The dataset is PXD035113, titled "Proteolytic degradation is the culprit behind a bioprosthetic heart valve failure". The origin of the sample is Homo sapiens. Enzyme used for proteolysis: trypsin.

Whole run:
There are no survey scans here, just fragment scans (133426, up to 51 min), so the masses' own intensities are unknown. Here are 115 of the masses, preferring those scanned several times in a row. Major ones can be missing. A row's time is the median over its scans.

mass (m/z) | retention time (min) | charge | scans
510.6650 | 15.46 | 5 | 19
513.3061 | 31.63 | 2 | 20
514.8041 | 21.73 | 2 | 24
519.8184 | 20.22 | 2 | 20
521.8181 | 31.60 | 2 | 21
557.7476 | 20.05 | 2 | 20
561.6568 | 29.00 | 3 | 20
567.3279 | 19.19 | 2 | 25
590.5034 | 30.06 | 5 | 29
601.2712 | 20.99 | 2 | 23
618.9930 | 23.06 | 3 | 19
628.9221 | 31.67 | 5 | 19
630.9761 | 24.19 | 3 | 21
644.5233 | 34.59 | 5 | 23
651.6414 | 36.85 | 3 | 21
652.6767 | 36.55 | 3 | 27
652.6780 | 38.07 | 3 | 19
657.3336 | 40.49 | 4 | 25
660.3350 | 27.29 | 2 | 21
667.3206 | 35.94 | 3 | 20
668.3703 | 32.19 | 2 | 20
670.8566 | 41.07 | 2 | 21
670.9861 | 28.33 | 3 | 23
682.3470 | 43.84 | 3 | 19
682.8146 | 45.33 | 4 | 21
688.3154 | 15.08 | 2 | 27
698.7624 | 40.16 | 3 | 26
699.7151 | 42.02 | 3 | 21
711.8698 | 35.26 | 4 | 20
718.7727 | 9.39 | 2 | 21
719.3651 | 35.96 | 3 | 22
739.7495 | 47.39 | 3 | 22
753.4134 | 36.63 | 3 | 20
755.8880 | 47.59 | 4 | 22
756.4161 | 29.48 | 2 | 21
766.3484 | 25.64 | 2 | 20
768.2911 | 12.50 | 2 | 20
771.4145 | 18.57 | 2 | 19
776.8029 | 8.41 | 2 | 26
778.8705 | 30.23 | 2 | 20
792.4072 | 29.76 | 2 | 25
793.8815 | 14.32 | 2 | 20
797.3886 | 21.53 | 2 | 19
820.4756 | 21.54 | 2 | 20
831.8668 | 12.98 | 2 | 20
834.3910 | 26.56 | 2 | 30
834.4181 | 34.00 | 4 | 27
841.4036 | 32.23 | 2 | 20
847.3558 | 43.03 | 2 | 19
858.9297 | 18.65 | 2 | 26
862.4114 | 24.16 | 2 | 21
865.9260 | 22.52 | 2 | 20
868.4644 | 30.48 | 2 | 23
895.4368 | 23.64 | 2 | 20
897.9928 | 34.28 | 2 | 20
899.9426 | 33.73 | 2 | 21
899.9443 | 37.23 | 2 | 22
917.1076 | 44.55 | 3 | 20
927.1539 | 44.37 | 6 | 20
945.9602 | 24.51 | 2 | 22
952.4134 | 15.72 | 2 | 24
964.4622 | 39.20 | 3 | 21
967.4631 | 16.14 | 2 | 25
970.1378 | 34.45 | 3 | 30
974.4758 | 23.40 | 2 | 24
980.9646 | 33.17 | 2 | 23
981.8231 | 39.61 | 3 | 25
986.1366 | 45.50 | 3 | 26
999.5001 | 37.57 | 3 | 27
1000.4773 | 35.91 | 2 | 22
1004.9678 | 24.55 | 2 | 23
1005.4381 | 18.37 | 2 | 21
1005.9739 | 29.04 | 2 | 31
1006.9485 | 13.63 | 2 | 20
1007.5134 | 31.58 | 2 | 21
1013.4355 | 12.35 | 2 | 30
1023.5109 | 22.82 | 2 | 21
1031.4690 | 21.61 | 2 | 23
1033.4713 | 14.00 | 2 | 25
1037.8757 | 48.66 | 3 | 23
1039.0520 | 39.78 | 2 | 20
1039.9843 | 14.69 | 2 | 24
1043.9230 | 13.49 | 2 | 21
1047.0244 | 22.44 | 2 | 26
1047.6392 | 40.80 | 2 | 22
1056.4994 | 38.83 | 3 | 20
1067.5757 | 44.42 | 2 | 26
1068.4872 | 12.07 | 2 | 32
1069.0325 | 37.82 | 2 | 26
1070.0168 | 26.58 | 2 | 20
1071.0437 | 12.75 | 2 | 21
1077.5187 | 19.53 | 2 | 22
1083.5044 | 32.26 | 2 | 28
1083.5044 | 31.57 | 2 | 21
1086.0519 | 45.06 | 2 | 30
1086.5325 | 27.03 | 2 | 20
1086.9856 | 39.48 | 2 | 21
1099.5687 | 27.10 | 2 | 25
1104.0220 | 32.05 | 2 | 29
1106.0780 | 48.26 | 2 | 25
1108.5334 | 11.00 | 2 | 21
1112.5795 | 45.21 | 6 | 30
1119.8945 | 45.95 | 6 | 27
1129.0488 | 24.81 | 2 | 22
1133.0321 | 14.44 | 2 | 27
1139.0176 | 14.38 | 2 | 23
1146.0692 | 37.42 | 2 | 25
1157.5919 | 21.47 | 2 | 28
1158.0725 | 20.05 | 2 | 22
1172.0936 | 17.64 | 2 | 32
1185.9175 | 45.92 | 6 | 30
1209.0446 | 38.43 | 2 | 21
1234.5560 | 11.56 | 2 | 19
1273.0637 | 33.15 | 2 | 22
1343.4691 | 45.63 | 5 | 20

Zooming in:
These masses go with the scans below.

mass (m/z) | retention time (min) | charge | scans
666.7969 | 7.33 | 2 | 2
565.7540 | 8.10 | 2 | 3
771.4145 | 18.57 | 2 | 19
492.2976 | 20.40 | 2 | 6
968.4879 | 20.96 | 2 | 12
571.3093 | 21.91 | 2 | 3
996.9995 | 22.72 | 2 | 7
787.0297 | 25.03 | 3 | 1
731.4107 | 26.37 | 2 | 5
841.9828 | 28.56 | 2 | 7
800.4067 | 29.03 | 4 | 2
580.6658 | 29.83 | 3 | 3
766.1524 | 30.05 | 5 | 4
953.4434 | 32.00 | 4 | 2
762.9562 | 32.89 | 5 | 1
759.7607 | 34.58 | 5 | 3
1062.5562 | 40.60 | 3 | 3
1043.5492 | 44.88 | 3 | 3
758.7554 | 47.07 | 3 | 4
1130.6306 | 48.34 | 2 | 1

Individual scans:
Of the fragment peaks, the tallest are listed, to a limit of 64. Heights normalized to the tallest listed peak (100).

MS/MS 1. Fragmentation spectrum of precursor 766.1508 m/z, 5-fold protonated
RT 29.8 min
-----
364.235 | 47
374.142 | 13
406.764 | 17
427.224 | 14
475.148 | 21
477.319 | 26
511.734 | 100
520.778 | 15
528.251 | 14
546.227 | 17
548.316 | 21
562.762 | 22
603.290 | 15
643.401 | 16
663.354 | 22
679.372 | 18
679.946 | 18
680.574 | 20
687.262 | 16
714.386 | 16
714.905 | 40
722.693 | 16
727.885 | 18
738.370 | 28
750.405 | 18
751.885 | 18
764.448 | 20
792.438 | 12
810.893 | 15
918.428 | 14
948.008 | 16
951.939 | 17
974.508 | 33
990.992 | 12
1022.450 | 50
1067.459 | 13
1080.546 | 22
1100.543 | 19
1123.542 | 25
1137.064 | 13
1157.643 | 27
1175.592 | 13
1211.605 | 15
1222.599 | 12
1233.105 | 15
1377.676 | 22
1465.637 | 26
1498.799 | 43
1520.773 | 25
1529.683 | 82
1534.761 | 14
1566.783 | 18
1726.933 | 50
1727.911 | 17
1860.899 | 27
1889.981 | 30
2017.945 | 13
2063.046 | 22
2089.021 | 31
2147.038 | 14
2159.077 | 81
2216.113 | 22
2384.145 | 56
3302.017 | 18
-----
Annotation:
y4: 548.316
y5: 663.354
y8: 1022.450
y8²⁺: 511.734
y10: 1222.599
y10-NH3²⁺: 603.290
Best match: SEDAGGAEGETPHMLLRPHVFM(ox)PEVTPDM(ox)DYLPR
Confidence in the match: low, 40%
Other possibilities: SEDAGGAEGETPHM(ox)LLRPHVFMPEVTPDM(ox)DYLPR - very low, 20%
Positional isomers that this scan does not fully resolve.

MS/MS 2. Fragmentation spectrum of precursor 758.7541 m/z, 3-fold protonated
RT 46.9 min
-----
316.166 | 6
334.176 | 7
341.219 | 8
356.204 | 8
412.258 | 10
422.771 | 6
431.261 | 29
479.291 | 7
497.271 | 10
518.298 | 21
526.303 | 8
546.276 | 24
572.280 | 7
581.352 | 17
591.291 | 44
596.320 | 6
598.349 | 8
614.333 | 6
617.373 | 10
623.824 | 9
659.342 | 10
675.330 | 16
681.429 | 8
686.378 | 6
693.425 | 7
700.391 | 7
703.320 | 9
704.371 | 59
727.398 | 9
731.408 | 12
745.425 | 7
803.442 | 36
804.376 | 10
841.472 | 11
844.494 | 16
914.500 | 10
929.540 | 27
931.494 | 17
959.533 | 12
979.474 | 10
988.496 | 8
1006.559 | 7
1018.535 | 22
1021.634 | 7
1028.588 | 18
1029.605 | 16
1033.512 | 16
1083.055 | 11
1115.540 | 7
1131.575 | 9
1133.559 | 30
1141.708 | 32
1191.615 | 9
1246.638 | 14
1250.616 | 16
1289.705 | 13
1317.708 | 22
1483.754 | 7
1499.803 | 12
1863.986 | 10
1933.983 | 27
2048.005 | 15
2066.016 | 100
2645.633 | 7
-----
Annotation: -
Best match: unassigned

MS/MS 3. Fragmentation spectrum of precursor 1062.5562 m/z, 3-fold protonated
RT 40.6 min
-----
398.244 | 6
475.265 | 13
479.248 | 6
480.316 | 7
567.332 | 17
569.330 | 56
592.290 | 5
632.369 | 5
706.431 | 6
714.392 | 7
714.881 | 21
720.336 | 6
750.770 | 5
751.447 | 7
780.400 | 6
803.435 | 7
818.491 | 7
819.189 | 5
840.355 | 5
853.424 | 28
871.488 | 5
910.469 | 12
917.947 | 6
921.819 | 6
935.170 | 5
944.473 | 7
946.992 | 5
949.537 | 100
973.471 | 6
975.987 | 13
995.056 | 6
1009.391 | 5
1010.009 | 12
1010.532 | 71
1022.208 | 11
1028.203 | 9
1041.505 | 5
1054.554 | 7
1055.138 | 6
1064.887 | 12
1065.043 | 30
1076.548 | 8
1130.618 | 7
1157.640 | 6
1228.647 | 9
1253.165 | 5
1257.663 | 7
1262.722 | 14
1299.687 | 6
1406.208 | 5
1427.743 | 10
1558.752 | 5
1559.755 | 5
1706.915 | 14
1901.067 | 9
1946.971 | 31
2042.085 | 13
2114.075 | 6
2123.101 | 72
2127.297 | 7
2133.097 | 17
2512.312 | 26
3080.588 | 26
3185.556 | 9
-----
Annotation:
y5: 569.330
y8²⁺: 479.248
y9: 1054.554
b12: 1228.647
b13: 1299.687
b15: 1427.743
b16: 1558.752
b17²⁺: 853.424
b20²⁺: 1010.009
b27²⁺: 1406.208
y7-H2O: 751.447
b5-H2O: 480.316
b10-H2O: 1010.532
b21-H2O: 2114.075
b16+i: 1559.755
Best match: AVLTIDEKGTEAAGAMFLEAIPM(cam)SIPPEVK
Confidence in the match: low, 40%
Other possibilities: -

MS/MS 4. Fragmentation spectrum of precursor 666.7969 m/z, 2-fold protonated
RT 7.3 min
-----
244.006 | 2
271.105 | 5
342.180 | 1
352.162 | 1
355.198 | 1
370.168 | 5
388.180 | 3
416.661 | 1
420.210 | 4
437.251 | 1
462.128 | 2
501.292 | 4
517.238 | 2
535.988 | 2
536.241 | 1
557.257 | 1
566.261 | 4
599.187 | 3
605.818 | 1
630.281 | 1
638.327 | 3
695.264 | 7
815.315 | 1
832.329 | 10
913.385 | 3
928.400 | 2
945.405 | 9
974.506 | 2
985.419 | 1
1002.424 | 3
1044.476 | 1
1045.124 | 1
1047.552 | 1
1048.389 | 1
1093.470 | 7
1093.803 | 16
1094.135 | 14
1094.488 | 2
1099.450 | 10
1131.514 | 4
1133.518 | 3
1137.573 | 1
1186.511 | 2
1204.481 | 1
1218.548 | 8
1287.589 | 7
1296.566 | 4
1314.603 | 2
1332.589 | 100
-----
Annotation:
y4: 420.210
y6: 695.264
y7: 832.329
y7²⁺: 416.661
y8: 945.405
y9: 1044.476
y10: 1131.514
y10²⁺: 566.261
y11: 1218.548
b4: 388.180
b6: 638.327
b8: 913.385
b10: 1099.450
y10-H2O²⁺: 557.257
b3-H2O: 271.105
b4-H2O: 370.168
p: 1332.589
int(SVIH): 437.251
int(C(cam)DAD): 462.128
Best match: (cam)-GSSVIHC(cam)DADSK
Confidence in the match: fairly high, 85%
Other possibilities: -

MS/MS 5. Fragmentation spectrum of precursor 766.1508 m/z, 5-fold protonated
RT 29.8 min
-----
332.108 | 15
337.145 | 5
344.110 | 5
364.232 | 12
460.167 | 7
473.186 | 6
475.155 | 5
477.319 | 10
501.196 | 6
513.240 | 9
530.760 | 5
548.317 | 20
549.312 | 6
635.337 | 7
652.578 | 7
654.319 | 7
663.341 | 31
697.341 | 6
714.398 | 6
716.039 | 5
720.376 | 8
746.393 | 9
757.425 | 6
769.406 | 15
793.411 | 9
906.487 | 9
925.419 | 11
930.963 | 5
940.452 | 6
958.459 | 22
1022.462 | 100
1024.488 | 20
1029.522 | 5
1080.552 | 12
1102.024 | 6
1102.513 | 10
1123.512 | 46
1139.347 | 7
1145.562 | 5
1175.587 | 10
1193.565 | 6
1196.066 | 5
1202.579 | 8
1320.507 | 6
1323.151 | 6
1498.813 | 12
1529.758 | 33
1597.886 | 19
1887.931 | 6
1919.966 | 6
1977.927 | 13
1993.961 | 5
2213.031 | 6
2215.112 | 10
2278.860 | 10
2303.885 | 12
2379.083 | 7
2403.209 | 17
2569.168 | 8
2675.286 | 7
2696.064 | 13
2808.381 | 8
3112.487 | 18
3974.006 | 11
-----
Annotation:
y4: 548.317
y5: 663.341
y7: 925.419
y8: 1022.462
y9: 1123.512
b3: 332.108
b5: 460.167
b22: 2379.083
y8-CH4SO: 958.459
Best match: SEDAGGAEGETPHMLLRPHVFM(ox)PEVTPDM(ox)DYLPR
Confidence in the match: very low, 30%
Other possibilities: SEDAGGAEGETPHM(ox)LLRPHVFMPEVTPDM(ox)DYLPR - very low, 25%
Positional isomers that this scan does not fully resolve.

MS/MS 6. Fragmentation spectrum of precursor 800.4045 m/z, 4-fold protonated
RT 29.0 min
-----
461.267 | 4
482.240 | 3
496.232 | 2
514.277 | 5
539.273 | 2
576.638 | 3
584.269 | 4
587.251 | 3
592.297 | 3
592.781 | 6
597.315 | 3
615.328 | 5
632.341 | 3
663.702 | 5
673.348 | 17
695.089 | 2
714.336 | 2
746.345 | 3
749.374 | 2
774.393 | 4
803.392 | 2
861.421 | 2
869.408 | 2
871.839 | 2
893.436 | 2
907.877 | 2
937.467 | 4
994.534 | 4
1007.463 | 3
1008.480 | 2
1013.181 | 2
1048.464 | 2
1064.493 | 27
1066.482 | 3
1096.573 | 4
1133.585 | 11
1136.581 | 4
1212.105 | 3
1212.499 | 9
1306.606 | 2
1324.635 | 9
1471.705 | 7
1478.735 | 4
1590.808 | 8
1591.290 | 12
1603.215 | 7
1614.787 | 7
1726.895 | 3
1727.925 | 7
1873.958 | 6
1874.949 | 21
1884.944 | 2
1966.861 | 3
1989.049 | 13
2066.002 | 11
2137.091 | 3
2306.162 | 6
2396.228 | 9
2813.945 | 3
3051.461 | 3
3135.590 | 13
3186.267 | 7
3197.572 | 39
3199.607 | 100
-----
Annotation:
y4: 461.267
y6: 673.348
y7: 774.393
y8: 937.467
y10: 1133.585
y14: 1614.787
y15: 1727.925
y15³⁺: 576.638
y16: 1874.949
y17²⁺: 994.534
y19²⁺: 1096.573
y20: 2306.162
b4: 514.277
b5: 615.328
b7: 893.436
b8: 1007.463
b9: 1064.493
b11: 1324.635
b12: 1471.705
b14²⁺: 861.421
b17: 2066.002
b5-H2O: 597.315
b11-H2O: 1306.606
Best match: RM(ox)PITYDNGFLFIHTDKPVYTPDQSVK
Confidence in the match: high, 99%
Other possibilities: -

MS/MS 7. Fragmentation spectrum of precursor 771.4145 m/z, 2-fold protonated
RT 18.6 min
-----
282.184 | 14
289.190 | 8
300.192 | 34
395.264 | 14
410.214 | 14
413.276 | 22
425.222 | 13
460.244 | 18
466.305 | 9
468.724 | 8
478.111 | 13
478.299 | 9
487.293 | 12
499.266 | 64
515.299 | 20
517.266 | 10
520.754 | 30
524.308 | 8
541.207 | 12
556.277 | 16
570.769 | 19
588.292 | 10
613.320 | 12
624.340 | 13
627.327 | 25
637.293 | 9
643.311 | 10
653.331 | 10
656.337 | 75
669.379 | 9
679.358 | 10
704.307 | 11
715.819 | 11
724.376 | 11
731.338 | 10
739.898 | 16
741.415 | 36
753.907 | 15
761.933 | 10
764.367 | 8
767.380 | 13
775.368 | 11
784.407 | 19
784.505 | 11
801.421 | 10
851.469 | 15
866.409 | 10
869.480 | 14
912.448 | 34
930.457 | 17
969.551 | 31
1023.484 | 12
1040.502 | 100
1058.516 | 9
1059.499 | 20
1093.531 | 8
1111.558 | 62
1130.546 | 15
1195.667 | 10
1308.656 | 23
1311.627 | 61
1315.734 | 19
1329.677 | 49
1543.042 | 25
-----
Annotation:
y4: 460.244
y5: 517.266
y8: 801.421
y9: 930.457
y10: 1058.516
y13: 1329.677
b3: 300.192
b4: 413.276
b7: 741.415
b8: 869.480
y6-H2O: 556.277
y7-NH3: 656.337
y9-H2O: 912.448
y10-H2O: 1040.502
y10-H2O²⁺: 520.754
y11-H2O: 1111.558
y12-NH3²⁺: 613.320
b3-H2O: 282.184
b4-H2O: 395.264
b5-H2O: 466.305
b8-H2O: 851.469
Best match: VLSLAQEQVGGSPEK
Confidence in the match: high, 99%
Other possibilities: -

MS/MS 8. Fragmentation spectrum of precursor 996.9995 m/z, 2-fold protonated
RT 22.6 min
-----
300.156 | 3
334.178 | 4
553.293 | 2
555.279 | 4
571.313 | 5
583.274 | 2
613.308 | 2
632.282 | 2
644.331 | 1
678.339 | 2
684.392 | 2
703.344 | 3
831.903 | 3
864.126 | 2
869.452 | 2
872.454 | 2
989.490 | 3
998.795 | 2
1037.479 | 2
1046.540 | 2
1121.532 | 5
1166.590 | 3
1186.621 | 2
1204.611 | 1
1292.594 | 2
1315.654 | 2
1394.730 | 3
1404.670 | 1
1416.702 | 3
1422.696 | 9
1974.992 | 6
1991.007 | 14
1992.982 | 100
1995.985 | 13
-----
Annotation:
y5: 571.313
y6: 684.392
y10: 1186.621
y11: 1315.654
y12: 1416.702
b2: 334.178
b5: 678.339
b8: 1121.532
b11: 1422.696
y5-H2O: 553.293
b10-NH3: 1292.594
b11-H2O: 1404.670
b11-NH3²⁺: 703.344
Best match: (cam)-YLDKTEQWSTLPPETK
Confidence in the match: very low, 35%
Other possibilities: -

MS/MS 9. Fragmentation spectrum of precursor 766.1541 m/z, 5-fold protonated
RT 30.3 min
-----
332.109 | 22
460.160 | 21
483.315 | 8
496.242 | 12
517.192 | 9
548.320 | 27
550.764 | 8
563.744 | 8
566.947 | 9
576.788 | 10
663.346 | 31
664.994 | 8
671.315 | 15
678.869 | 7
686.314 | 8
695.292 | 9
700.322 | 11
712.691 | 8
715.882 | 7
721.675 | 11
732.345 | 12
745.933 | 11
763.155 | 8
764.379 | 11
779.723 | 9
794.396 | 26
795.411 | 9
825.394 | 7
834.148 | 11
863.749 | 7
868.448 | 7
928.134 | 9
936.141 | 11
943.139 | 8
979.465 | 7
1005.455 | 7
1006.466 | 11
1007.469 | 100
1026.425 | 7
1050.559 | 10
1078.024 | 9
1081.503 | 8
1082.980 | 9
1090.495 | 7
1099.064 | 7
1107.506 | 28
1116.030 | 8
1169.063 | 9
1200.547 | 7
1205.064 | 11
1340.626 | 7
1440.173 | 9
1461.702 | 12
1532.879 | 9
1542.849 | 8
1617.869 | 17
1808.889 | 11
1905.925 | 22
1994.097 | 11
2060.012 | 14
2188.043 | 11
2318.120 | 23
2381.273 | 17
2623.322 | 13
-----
Annotation:
y4: 548.320
y5: 663.346
y6: 794.396
y8: 1006.466
y9: 1107.506
y21³⁺: 863.749
b3: 332.109
b5: 460.160
b6: 517.192
y9-NH3: 1090.495
b21-NH3²⁺: 1116.030
Best match: SEDAGGAEGETPHM(ox)LLRPHVFM(ox)PEVTPDMDYLPR
Confidence in the match: fairly high, 90%
Other possibilities: -

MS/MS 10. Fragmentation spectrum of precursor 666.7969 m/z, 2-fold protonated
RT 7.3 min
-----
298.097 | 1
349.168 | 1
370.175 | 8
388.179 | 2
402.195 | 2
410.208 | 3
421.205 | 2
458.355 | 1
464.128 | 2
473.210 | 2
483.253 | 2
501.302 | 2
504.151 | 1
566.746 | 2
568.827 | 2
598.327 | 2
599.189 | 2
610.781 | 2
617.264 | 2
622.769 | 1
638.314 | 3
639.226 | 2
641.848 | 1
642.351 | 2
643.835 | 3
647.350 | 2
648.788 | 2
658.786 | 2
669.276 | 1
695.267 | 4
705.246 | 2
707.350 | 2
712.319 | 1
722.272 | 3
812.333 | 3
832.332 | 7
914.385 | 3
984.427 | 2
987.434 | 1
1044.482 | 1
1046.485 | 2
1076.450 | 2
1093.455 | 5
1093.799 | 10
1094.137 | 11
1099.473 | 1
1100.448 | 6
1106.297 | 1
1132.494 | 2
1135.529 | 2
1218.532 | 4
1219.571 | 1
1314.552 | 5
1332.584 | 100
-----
Same precursor as scan 4 and at about the same time. Shared peaks include scan 4's b4, b6, y6, y7, y9 and y11.
Annotation:
y3: 349.168
y6: 695.267
y7: 832.332
y8²⁺: 473.210
y9: 1044.482
y11: 1218.532
b4: 388.179
b6: 638.314
b9: 984.427
y4-H2O: 402.195
b4-H2O: 370.175
b5-H2O: 483.253
p: 1332.584
Best match: (cam)-GSSVIHC(cam)DADSK
Confidence in the match: medium, 80%
Other possibilities: -

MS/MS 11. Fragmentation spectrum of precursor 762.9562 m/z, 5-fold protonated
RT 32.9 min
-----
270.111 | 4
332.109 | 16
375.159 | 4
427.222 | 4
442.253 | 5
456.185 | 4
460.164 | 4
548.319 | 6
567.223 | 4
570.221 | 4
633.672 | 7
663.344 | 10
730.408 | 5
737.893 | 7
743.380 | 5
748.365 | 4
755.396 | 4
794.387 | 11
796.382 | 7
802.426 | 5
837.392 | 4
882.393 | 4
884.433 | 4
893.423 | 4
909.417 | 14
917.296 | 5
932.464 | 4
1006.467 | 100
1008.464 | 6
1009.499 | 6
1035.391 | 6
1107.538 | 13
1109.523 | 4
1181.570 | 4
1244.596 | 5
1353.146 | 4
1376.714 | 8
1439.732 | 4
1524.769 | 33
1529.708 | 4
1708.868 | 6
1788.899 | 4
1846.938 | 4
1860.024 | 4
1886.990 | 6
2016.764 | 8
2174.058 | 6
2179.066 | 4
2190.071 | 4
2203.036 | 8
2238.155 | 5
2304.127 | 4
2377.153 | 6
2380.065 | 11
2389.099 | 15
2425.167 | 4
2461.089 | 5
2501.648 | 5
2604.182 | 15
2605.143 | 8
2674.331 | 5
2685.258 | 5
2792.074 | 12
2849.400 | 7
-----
Annotation:
y4: 548.319
y5: 663.344
y6: 794.387
y7: 909.417
y8: 1006.467
b3: 332.109
b5: 460.164
b7-H2O: 570.221
int(PEVT): 427.222
Best match: SEDAGGAEGETPHMLLRPHVFM(ox)PEVTPDMDYLPR
Confidence in the match: low, 45%
Other possibilities: SEDAGGAEGETPHM(ox)LLRPHVFMPEVTPDMDYLPR - very low, 15%
Positional isomers that this scan does not fully resolve.

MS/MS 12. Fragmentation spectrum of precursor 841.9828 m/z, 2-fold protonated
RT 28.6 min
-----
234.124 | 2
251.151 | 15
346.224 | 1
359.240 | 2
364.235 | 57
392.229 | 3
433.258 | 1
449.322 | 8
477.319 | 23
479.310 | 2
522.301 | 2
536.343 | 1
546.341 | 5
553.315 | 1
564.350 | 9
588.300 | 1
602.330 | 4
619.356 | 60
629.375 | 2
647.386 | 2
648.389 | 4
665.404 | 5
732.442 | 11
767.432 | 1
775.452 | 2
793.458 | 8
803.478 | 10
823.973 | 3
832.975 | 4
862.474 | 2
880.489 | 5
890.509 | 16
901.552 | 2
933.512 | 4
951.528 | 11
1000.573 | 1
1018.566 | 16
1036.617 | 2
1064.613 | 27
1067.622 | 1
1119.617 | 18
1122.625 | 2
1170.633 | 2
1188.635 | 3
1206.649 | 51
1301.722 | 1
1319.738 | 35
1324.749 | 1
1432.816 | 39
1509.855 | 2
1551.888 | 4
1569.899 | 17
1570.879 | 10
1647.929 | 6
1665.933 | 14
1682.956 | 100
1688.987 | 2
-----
Annotation:
y3: 359.240
y4: 522.301
y5: 619.356
y6: 732.442
y7: 803.478
y8: 890.509
y9: 1018.566
y10: 1119.617
y11: 1206.649
y12: 1319.738
y13: 1432.816
b2: 251.151
b3: 364.235
b4: 477.319
b5: 564.350
b6: 665.404
b7: 793.458
b8: 880.489
b9: 951.528
b10: 1064.613
y5-NH3: 602.330
y11-H2O: 1188.635
y12-H2O: 1301.722
b3-H2O: 346.224
b5-H2O: 546.341
b6-H2O: 647.386
b7-H2O: 775.452
b8-H2O: 862.474
b9-H2O: 933.512
a4: 449.322
a10: 1036.617
p-H2O²⁺: 832.975
p: 1682.956
Best match: IHLISTQSAIPYALR
Confidence in the match: high, 99%
Other possibilities: -

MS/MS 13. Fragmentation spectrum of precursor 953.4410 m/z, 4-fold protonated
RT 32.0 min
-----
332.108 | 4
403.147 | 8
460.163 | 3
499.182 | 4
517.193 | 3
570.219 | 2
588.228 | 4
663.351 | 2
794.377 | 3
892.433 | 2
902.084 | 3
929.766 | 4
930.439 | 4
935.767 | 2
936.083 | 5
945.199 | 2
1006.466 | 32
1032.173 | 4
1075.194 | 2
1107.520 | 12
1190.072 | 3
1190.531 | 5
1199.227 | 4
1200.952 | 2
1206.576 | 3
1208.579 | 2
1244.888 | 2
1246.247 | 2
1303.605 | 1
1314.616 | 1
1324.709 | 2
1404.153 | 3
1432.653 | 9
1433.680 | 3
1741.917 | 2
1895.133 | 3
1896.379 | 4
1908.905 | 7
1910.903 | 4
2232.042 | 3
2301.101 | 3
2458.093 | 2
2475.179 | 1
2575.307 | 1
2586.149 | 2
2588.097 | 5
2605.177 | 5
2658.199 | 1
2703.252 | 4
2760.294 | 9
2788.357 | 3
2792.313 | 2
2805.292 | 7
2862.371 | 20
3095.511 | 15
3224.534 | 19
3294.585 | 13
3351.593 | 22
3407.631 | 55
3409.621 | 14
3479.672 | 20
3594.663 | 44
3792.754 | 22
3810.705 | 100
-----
Against scan 9, the neutral mass is about 16.00 Da lighter. The peaks in common include that scan's b3, b5, b6, y5, y8 and y9.
Annotation:
y5: 663.351
y6: 794.377
y8: 1006.466
y9: 1107.520
y10: 1206.576
y12: 1432.653
y26³⁺: 1032.173
y27³⁺: 1075.194
y28: 3294.585
y29: 3351.593
y31: 3479.672
y32: 3594.663
b3: 332.108
b4: 403.147
b5: 460.163
b6: 517.193
b7: 588.228
b21: 2232.042
b24: 2605.177
b25³⁺: 902.084
b26: 2805.292
b26³⁺: 935.767
b6-H2O: 499.182
b7-H2O: 570.219
b23-H2O: 2458.093
Best match: SEDAGGAEGETPHMLLRPHVFM(ox)PEVTPDMDYLPR
Confidence in the match: fairly high, 85%
Other possibilities: SEDAGGAEGETPHM(ox)LLRPHVFMPEVTPDMDYLPR - very low, 5%
Positional isomers that this scan does not fully resolve.

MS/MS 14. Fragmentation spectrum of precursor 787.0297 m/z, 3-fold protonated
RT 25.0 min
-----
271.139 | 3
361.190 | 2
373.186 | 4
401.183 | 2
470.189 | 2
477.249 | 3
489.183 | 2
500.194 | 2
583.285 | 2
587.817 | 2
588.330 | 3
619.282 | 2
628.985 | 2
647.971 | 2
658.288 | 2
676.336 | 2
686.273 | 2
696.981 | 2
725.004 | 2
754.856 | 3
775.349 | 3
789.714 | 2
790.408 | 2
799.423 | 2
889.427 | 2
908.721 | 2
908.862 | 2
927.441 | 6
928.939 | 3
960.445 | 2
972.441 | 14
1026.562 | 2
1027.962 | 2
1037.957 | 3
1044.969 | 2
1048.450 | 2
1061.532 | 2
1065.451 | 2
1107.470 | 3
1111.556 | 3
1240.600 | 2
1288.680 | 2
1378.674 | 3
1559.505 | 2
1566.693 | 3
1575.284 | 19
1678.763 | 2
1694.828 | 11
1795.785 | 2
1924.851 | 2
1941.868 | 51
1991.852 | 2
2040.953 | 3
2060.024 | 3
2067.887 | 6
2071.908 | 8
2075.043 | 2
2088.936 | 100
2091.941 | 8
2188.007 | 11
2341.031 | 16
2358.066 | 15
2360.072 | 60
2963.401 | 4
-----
Annotation:
y5: 676.336
y7: 927.441
y9: 1111.556
y10: 1240.600
y12²⁺: 754.856
y16: 1941.868
y17: 2088.936
y17²⁺: 1044.969
y17³⁺: 696.981
y18: 2188.007
b3: 271.139
y16-NH3: 1924.851
y17-NH3: 2071.908
b4-NH3: 401.183
b18-NH3: 2067.887
Best match: GNVFSC(cam)SVMHEALHNHYTQK
Confidence in the match: fairly high, 90%
Other possibilities: -

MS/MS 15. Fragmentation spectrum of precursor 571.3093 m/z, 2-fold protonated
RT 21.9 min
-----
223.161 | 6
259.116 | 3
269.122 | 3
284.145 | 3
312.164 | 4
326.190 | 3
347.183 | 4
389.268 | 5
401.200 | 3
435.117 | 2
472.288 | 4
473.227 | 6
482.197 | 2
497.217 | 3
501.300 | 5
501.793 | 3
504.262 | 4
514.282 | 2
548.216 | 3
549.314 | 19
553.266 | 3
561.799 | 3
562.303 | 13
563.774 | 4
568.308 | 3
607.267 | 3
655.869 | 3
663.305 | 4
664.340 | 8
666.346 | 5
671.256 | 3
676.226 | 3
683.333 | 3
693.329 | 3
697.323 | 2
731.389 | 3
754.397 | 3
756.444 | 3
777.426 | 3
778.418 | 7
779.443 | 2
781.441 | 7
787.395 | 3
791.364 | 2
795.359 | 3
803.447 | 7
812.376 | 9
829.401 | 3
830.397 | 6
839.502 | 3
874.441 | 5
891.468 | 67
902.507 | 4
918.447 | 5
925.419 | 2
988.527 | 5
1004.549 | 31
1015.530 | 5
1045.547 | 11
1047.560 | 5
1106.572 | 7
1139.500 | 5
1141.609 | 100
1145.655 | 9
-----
Annotation:
y4: 549.314
y5: 664.340
y6: 777.426
y7: 891.468
y8: 1004.549
y7-NH3: 874.441
b3-H2O: 347.183
p-H2O²⁺: 562.303
p: 1141.609
Best match: HINIDQFVR
Confidence in the match: high, 99%
Other possibilities: -

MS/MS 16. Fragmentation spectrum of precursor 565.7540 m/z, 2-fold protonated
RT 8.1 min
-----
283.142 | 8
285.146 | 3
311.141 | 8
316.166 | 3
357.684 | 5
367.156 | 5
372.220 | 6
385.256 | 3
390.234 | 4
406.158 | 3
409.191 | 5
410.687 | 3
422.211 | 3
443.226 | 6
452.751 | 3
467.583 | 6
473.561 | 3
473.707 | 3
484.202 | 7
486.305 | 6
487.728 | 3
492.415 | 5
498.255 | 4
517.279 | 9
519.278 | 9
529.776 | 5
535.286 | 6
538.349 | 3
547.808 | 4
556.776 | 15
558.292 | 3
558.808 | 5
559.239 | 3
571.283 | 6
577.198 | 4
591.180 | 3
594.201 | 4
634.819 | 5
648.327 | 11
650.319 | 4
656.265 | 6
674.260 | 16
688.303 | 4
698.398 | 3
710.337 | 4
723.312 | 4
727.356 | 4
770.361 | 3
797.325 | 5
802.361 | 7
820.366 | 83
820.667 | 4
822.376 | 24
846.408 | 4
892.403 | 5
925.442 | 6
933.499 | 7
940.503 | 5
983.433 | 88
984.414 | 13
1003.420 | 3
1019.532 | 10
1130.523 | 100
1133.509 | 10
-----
Annotation:
y3: 390.234
y4: 519.278
y5: 648.327
y7: 820.366
y7²⁺: 410.687
y8: 983.433
b2: 311.141
b8: 984.414
y3-H2O: 372.220
y7-H2O: 802.361
a2: 283.142
Best match: FYGDEEKDK
Confidence in the match: high, 99%
Other possibilities: -

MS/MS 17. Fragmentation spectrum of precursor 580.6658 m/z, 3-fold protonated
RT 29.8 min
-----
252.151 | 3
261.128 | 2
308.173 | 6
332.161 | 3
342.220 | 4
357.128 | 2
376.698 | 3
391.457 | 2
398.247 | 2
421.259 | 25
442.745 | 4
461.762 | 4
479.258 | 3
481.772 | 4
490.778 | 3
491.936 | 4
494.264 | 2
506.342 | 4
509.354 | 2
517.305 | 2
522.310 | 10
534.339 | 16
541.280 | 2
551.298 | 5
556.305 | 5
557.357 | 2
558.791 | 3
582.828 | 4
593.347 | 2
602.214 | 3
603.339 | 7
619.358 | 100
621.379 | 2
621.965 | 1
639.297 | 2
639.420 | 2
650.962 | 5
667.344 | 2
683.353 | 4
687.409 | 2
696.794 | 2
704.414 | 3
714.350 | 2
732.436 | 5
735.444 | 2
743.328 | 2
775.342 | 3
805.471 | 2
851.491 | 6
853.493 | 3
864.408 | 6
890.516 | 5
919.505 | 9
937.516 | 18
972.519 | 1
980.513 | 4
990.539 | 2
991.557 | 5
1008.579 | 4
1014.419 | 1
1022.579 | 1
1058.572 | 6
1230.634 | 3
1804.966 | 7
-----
Against scan 12, the neutral mass is about 57.02 Da heavier. Shared peaks include that scan's y4, y5, y6 and y8. Shifted by that mass: scan 12's b2 to 308.173, b3 to 421.259, b4 to 534.339, b5 to 621.379, b8 to 937.516.
Annotation:
y4: 522.310
y5: 619.358
y6: 732.436
y8: 890.516
b2: 308.173
b3: 421.259
b4: 534.339
b5: 621.379
b8: 937.516
y3-NH3: 342.220
y10-H2O²⁺: 551.298
b6-H2O: 704.414
b8-H2O: 919.505
b9-H2O: 990.539
int(PYA): 332.161
Best match: (cam)-IHLISTQSAIPYALR
Confidence in the match: medium, 65%
Other possibilities: IH(cam)LISTQSAIPYALR - very low, 10%
Positional isomers that this scan does not fully resolve.

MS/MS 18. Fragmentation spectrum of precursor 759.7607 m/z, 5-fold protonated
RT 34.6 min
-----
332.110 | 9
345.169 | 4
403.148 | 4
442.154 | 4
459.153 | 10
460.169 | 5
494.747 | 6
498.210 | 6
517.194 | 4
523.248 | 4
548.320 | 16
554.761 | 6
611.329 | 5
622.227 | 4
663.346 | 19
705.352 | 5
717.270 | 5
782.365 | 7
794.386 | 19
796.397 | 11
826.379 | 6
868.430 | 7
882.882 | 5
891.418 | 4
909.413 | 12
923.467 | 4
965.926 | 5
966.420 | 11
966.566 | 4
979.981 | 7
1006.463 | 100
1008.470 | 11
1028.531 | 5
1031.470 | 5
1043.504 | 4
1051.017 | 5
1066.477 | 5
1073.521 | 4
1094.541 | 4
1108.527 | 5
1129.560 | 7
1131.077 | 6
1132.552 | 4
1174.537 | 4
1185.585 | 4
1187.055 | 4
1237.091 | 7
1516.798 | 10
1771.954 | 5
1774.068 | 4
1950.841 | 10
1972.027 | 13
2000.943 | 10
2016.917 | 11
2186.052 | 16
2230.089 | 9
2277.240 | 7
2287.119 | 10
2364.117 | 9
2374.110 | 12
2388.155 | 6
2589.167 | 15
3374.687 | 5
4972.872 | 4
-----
Compared with scan 13, this peptide measures about 15.97 Da lighter. Recurring here: that scan's b3, b4, b5, b6, y5, y6 and y8. Shifted by that mass: that scan's b24 to 2589.167.
Annotation:
y4: 548.320
y5: 663.346
y6: 794.386
y7: 909.413
y8: 1006.463
y13²⁺: 782.365
b3: 332.110
b4: 403.148
b5: 460.169
b6: 517.194
b8: 717.270
b24: 2589.167
b5-H2O: 442.154
int(PDMD): 459.153
Best match: SEDAGGAEGETPHMLLRPHVFMPEVTPDMDYLPR
Confidence in the match: fairly high, 90%
Other possibilities: -

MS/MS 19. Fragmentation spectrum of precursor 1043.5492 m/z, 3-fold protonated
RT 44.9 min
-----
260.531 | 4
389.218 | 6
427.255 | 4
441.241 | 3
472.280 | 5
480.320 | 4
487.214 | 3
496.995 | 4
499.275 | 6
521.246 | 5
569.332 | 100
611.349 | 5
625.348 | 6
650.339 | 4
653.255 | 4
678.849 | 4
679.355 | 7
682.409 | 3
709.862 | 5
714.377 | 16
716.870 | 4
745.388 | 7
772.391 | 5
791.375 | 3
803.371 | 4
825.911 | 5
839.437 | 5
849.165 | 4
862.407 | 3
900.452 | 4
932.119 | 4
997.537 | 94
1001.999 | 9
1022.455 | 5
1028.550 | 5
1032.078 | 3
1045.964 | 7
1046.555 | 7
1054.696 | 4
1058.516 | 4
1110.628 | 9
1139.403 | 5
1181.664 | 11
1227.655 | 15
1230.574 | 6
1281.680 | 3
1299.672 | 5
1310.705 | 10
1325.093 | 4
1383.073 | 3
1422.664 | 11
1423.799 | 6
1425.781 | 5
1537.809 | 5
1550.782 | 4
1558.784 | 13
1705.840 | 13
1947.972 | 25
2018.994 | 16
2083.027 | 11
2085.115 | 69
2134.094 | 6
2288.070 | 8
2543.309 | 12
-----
Annotation:
y4: 472.280
y5: 569.332
y6: 682.409
y9: 997.537
y9²⁺: 499.275
y10: 1110.628
y11: 1181.664
y12: 1310.705
y13: 1423.799
b10: 1028.550
b13: 1299.672
b13²⁺: 650.339
b14²⁺: 678.849
b15²⁺: 714.377
b16: 1558.784
b17: 1705.840
b19: 1947.972
b20: 2018.994
y20-H2O: 2083.027
b5-H2O: 480.320
b13-H2O: 1281.680
b25-NH3: 2543.309
int(LEAI): 427.255
int(MFLE): 521.246
Best match: AVLTIDEKGTEAAGAMFLEAIPMSIPPEVK
Confidence in the match: fairly high, 90%
Other possibilities: -

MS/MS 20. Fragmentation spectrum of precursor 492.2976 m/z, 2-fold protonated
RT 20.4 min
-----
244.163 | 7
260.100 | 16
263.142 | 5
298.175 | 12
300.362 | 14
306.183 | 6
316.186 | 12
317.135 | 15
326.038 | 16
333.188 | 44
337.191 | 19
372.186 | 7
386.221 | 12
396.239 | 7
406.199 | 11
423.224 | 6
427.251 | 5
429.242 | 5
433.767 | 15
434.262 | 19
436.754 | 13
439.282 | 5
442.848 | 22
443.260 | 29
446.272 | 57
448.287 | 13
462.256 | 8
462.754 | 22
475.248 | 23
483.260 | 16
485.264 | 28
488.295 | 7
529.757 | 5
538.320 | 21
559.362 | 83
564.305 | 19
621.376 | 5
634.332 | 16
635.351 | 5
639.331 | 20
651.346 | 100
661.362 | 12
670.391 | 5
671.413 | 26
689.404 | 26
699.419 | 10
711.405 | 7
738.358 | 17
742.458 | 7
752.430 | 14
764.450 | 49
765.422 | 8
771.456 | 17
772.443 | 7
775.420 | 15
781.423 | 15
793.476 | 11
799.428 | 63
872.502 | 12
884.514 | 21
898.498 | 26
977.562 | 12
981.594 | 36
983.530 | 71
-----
Annotation:
y3: 333.188
y4: 446.272
y5: 559.362
y6: 670.391
y7²⁺: 386.221
y8: 884.514
b5: 538.320
y4-NH3: 429.242
y8-H2O²⁺: 433.767
Best match: VLTE(-h2o)IIASR
Confidence in the match: low, 50%
Other possibilities: VLT(-h2o)EIIASR - very low, 35%
Positional isomers that this scan does not fully resolve.

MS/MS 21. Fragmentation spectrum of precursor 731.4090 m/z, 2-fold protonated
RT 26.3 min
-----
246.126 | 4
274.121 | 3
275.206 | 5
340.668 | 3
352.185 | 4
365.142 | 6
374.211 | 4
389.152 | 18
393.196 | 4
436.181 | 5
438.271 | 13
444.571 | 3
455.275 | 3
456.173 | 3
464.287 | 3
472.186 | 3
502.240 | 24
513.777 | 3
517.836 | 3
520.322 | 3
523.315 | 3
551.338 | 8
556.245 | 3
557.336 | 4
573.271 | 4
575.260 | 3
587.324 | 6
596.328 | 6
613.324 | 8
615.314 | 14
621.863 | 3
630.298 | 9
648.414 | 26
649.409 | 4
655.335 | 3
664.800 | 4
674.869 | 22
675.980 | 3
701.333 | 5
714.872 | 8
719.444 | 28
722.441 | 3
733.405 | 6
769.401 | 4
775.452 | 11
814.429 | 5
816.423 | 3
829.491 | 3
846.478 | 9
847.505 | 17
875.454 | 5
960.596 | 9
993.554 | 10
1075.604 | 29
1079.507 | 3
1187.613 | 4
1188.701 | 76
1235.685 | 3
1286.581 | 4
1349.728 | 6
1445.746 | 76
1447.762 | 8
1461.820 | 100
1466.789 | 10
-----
Annotation:
y2: 275.206
y3: 438.271
y5: 648.414
y6: 719.444
y7: 847.505
y8: 960.596
y9: 1075.604
y10: 1188.701
y11²⁺: 674.869
b2: 274.121
b4: 502.240
b5: 615.314
b7: 814.429
b10: 1187.613
a2: 246.126
a5: 587.324
p: 1461.820
int(C(cam)LD): 389.152
Best match: IC(cam)LDLQAPLYKK
Confidence in the match: high, 99%
Other possibilities: -

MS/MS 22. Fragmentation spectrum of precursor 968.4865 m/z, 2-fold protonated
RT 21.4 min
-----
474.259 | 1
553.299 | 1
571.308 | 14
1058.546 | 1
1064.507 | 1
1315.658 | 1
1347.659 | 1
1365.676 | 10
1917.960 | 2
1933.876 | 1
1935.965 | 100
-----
Annotation:
y4: 474.259
y5: 571.308
y9: 1058.546
y11: 1315.658
b8: 1064.507
b11: 1365.676
y5-H2O: 553.299
b11-H2O: 1347.659
p: 1935.965
Best match: YLDKTEQWSTLPPETK
Confidence in the match: fairly high, 90%
Other possibilities: -

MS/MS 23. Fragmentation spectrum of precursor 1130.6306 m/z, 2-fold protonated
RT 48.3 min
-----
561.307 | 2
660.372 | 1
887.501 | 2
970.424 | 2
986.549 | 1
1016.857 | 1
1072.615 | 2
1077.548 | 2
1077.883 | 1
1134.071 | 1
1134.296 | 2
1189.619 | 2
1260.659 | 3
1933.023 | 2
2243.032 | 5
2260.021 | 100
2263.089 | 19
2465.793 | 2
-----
Annotation:
y11: 1189.619
y12: 1260.659
b5: 561.307
b6: 660.372
b8: 887.501
Best match: (carb)-VFSLAVNLIAIDSQVLC(cam)GAVK
Confidence in the match: very low, 35%
Other possibilities: -

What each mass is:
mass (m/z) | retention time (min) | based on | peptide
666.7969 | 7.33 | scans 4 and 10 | (cam)-GSSVIHC(cam)DADSK
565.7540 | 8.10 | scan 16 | FYGDEEKDK
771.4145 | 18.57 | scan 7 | VLSLAQEQVGGSPEK
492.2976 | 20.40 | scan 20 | VLTE(-h2o)IIASR (site uncertain)
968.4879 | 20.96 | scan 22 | YLDKTEQWSTLPPETK
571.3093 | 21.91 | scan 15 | HINIDQFVR
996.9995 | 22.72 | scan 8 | (cam)-YLDKTEQWSTLPPETK (only a guess)
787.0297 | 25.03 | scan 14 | GNVFSC(cam)SVMHEALHNHYTQK
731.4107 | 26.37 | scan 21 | IC(cam)LDLQAPLYKK
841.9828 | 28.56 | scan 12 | IHLISTQSAIPYALR
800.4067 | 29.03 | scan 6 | RM(ox)PITYDNGFLFIHTDKPVYTPDQSVK
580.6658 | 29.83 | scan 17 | (cam)-IHLISTQSAIPYALR (uncertain)
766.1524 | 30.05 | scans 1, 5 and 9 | SEDAGGAEGETPHM(ox)LLRPHVFM(ox)PEVTPDMDYLPR
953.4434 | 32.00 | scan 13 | SEDAGGAEGETPHMLLRPHVFM(ox)PEVTPDMDYLPR (site uncertain)
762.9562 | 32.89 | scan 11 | SEDAGGAEGETPHMLLRPHVFM(ox)PEVTPDMDYLPR (only a guess)
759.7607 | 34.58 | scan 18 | SEDAGGAEGETPHMLLRPHVFMPEVTPDMDYLPR
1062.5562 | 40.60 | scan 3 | AVLTIDEKGTEAAGAMFLEAIPM(cam)SIPPEVK (only a guess)
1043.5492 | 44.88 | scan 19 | AVLTIDEKGTEAAGAMFLEAIPMSIPPEVK
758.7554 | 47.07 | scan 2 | no label
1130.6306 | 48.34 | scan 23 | (carb)-VFSLAVNLIAIDSQVLC(cam)GAVK (only a guess)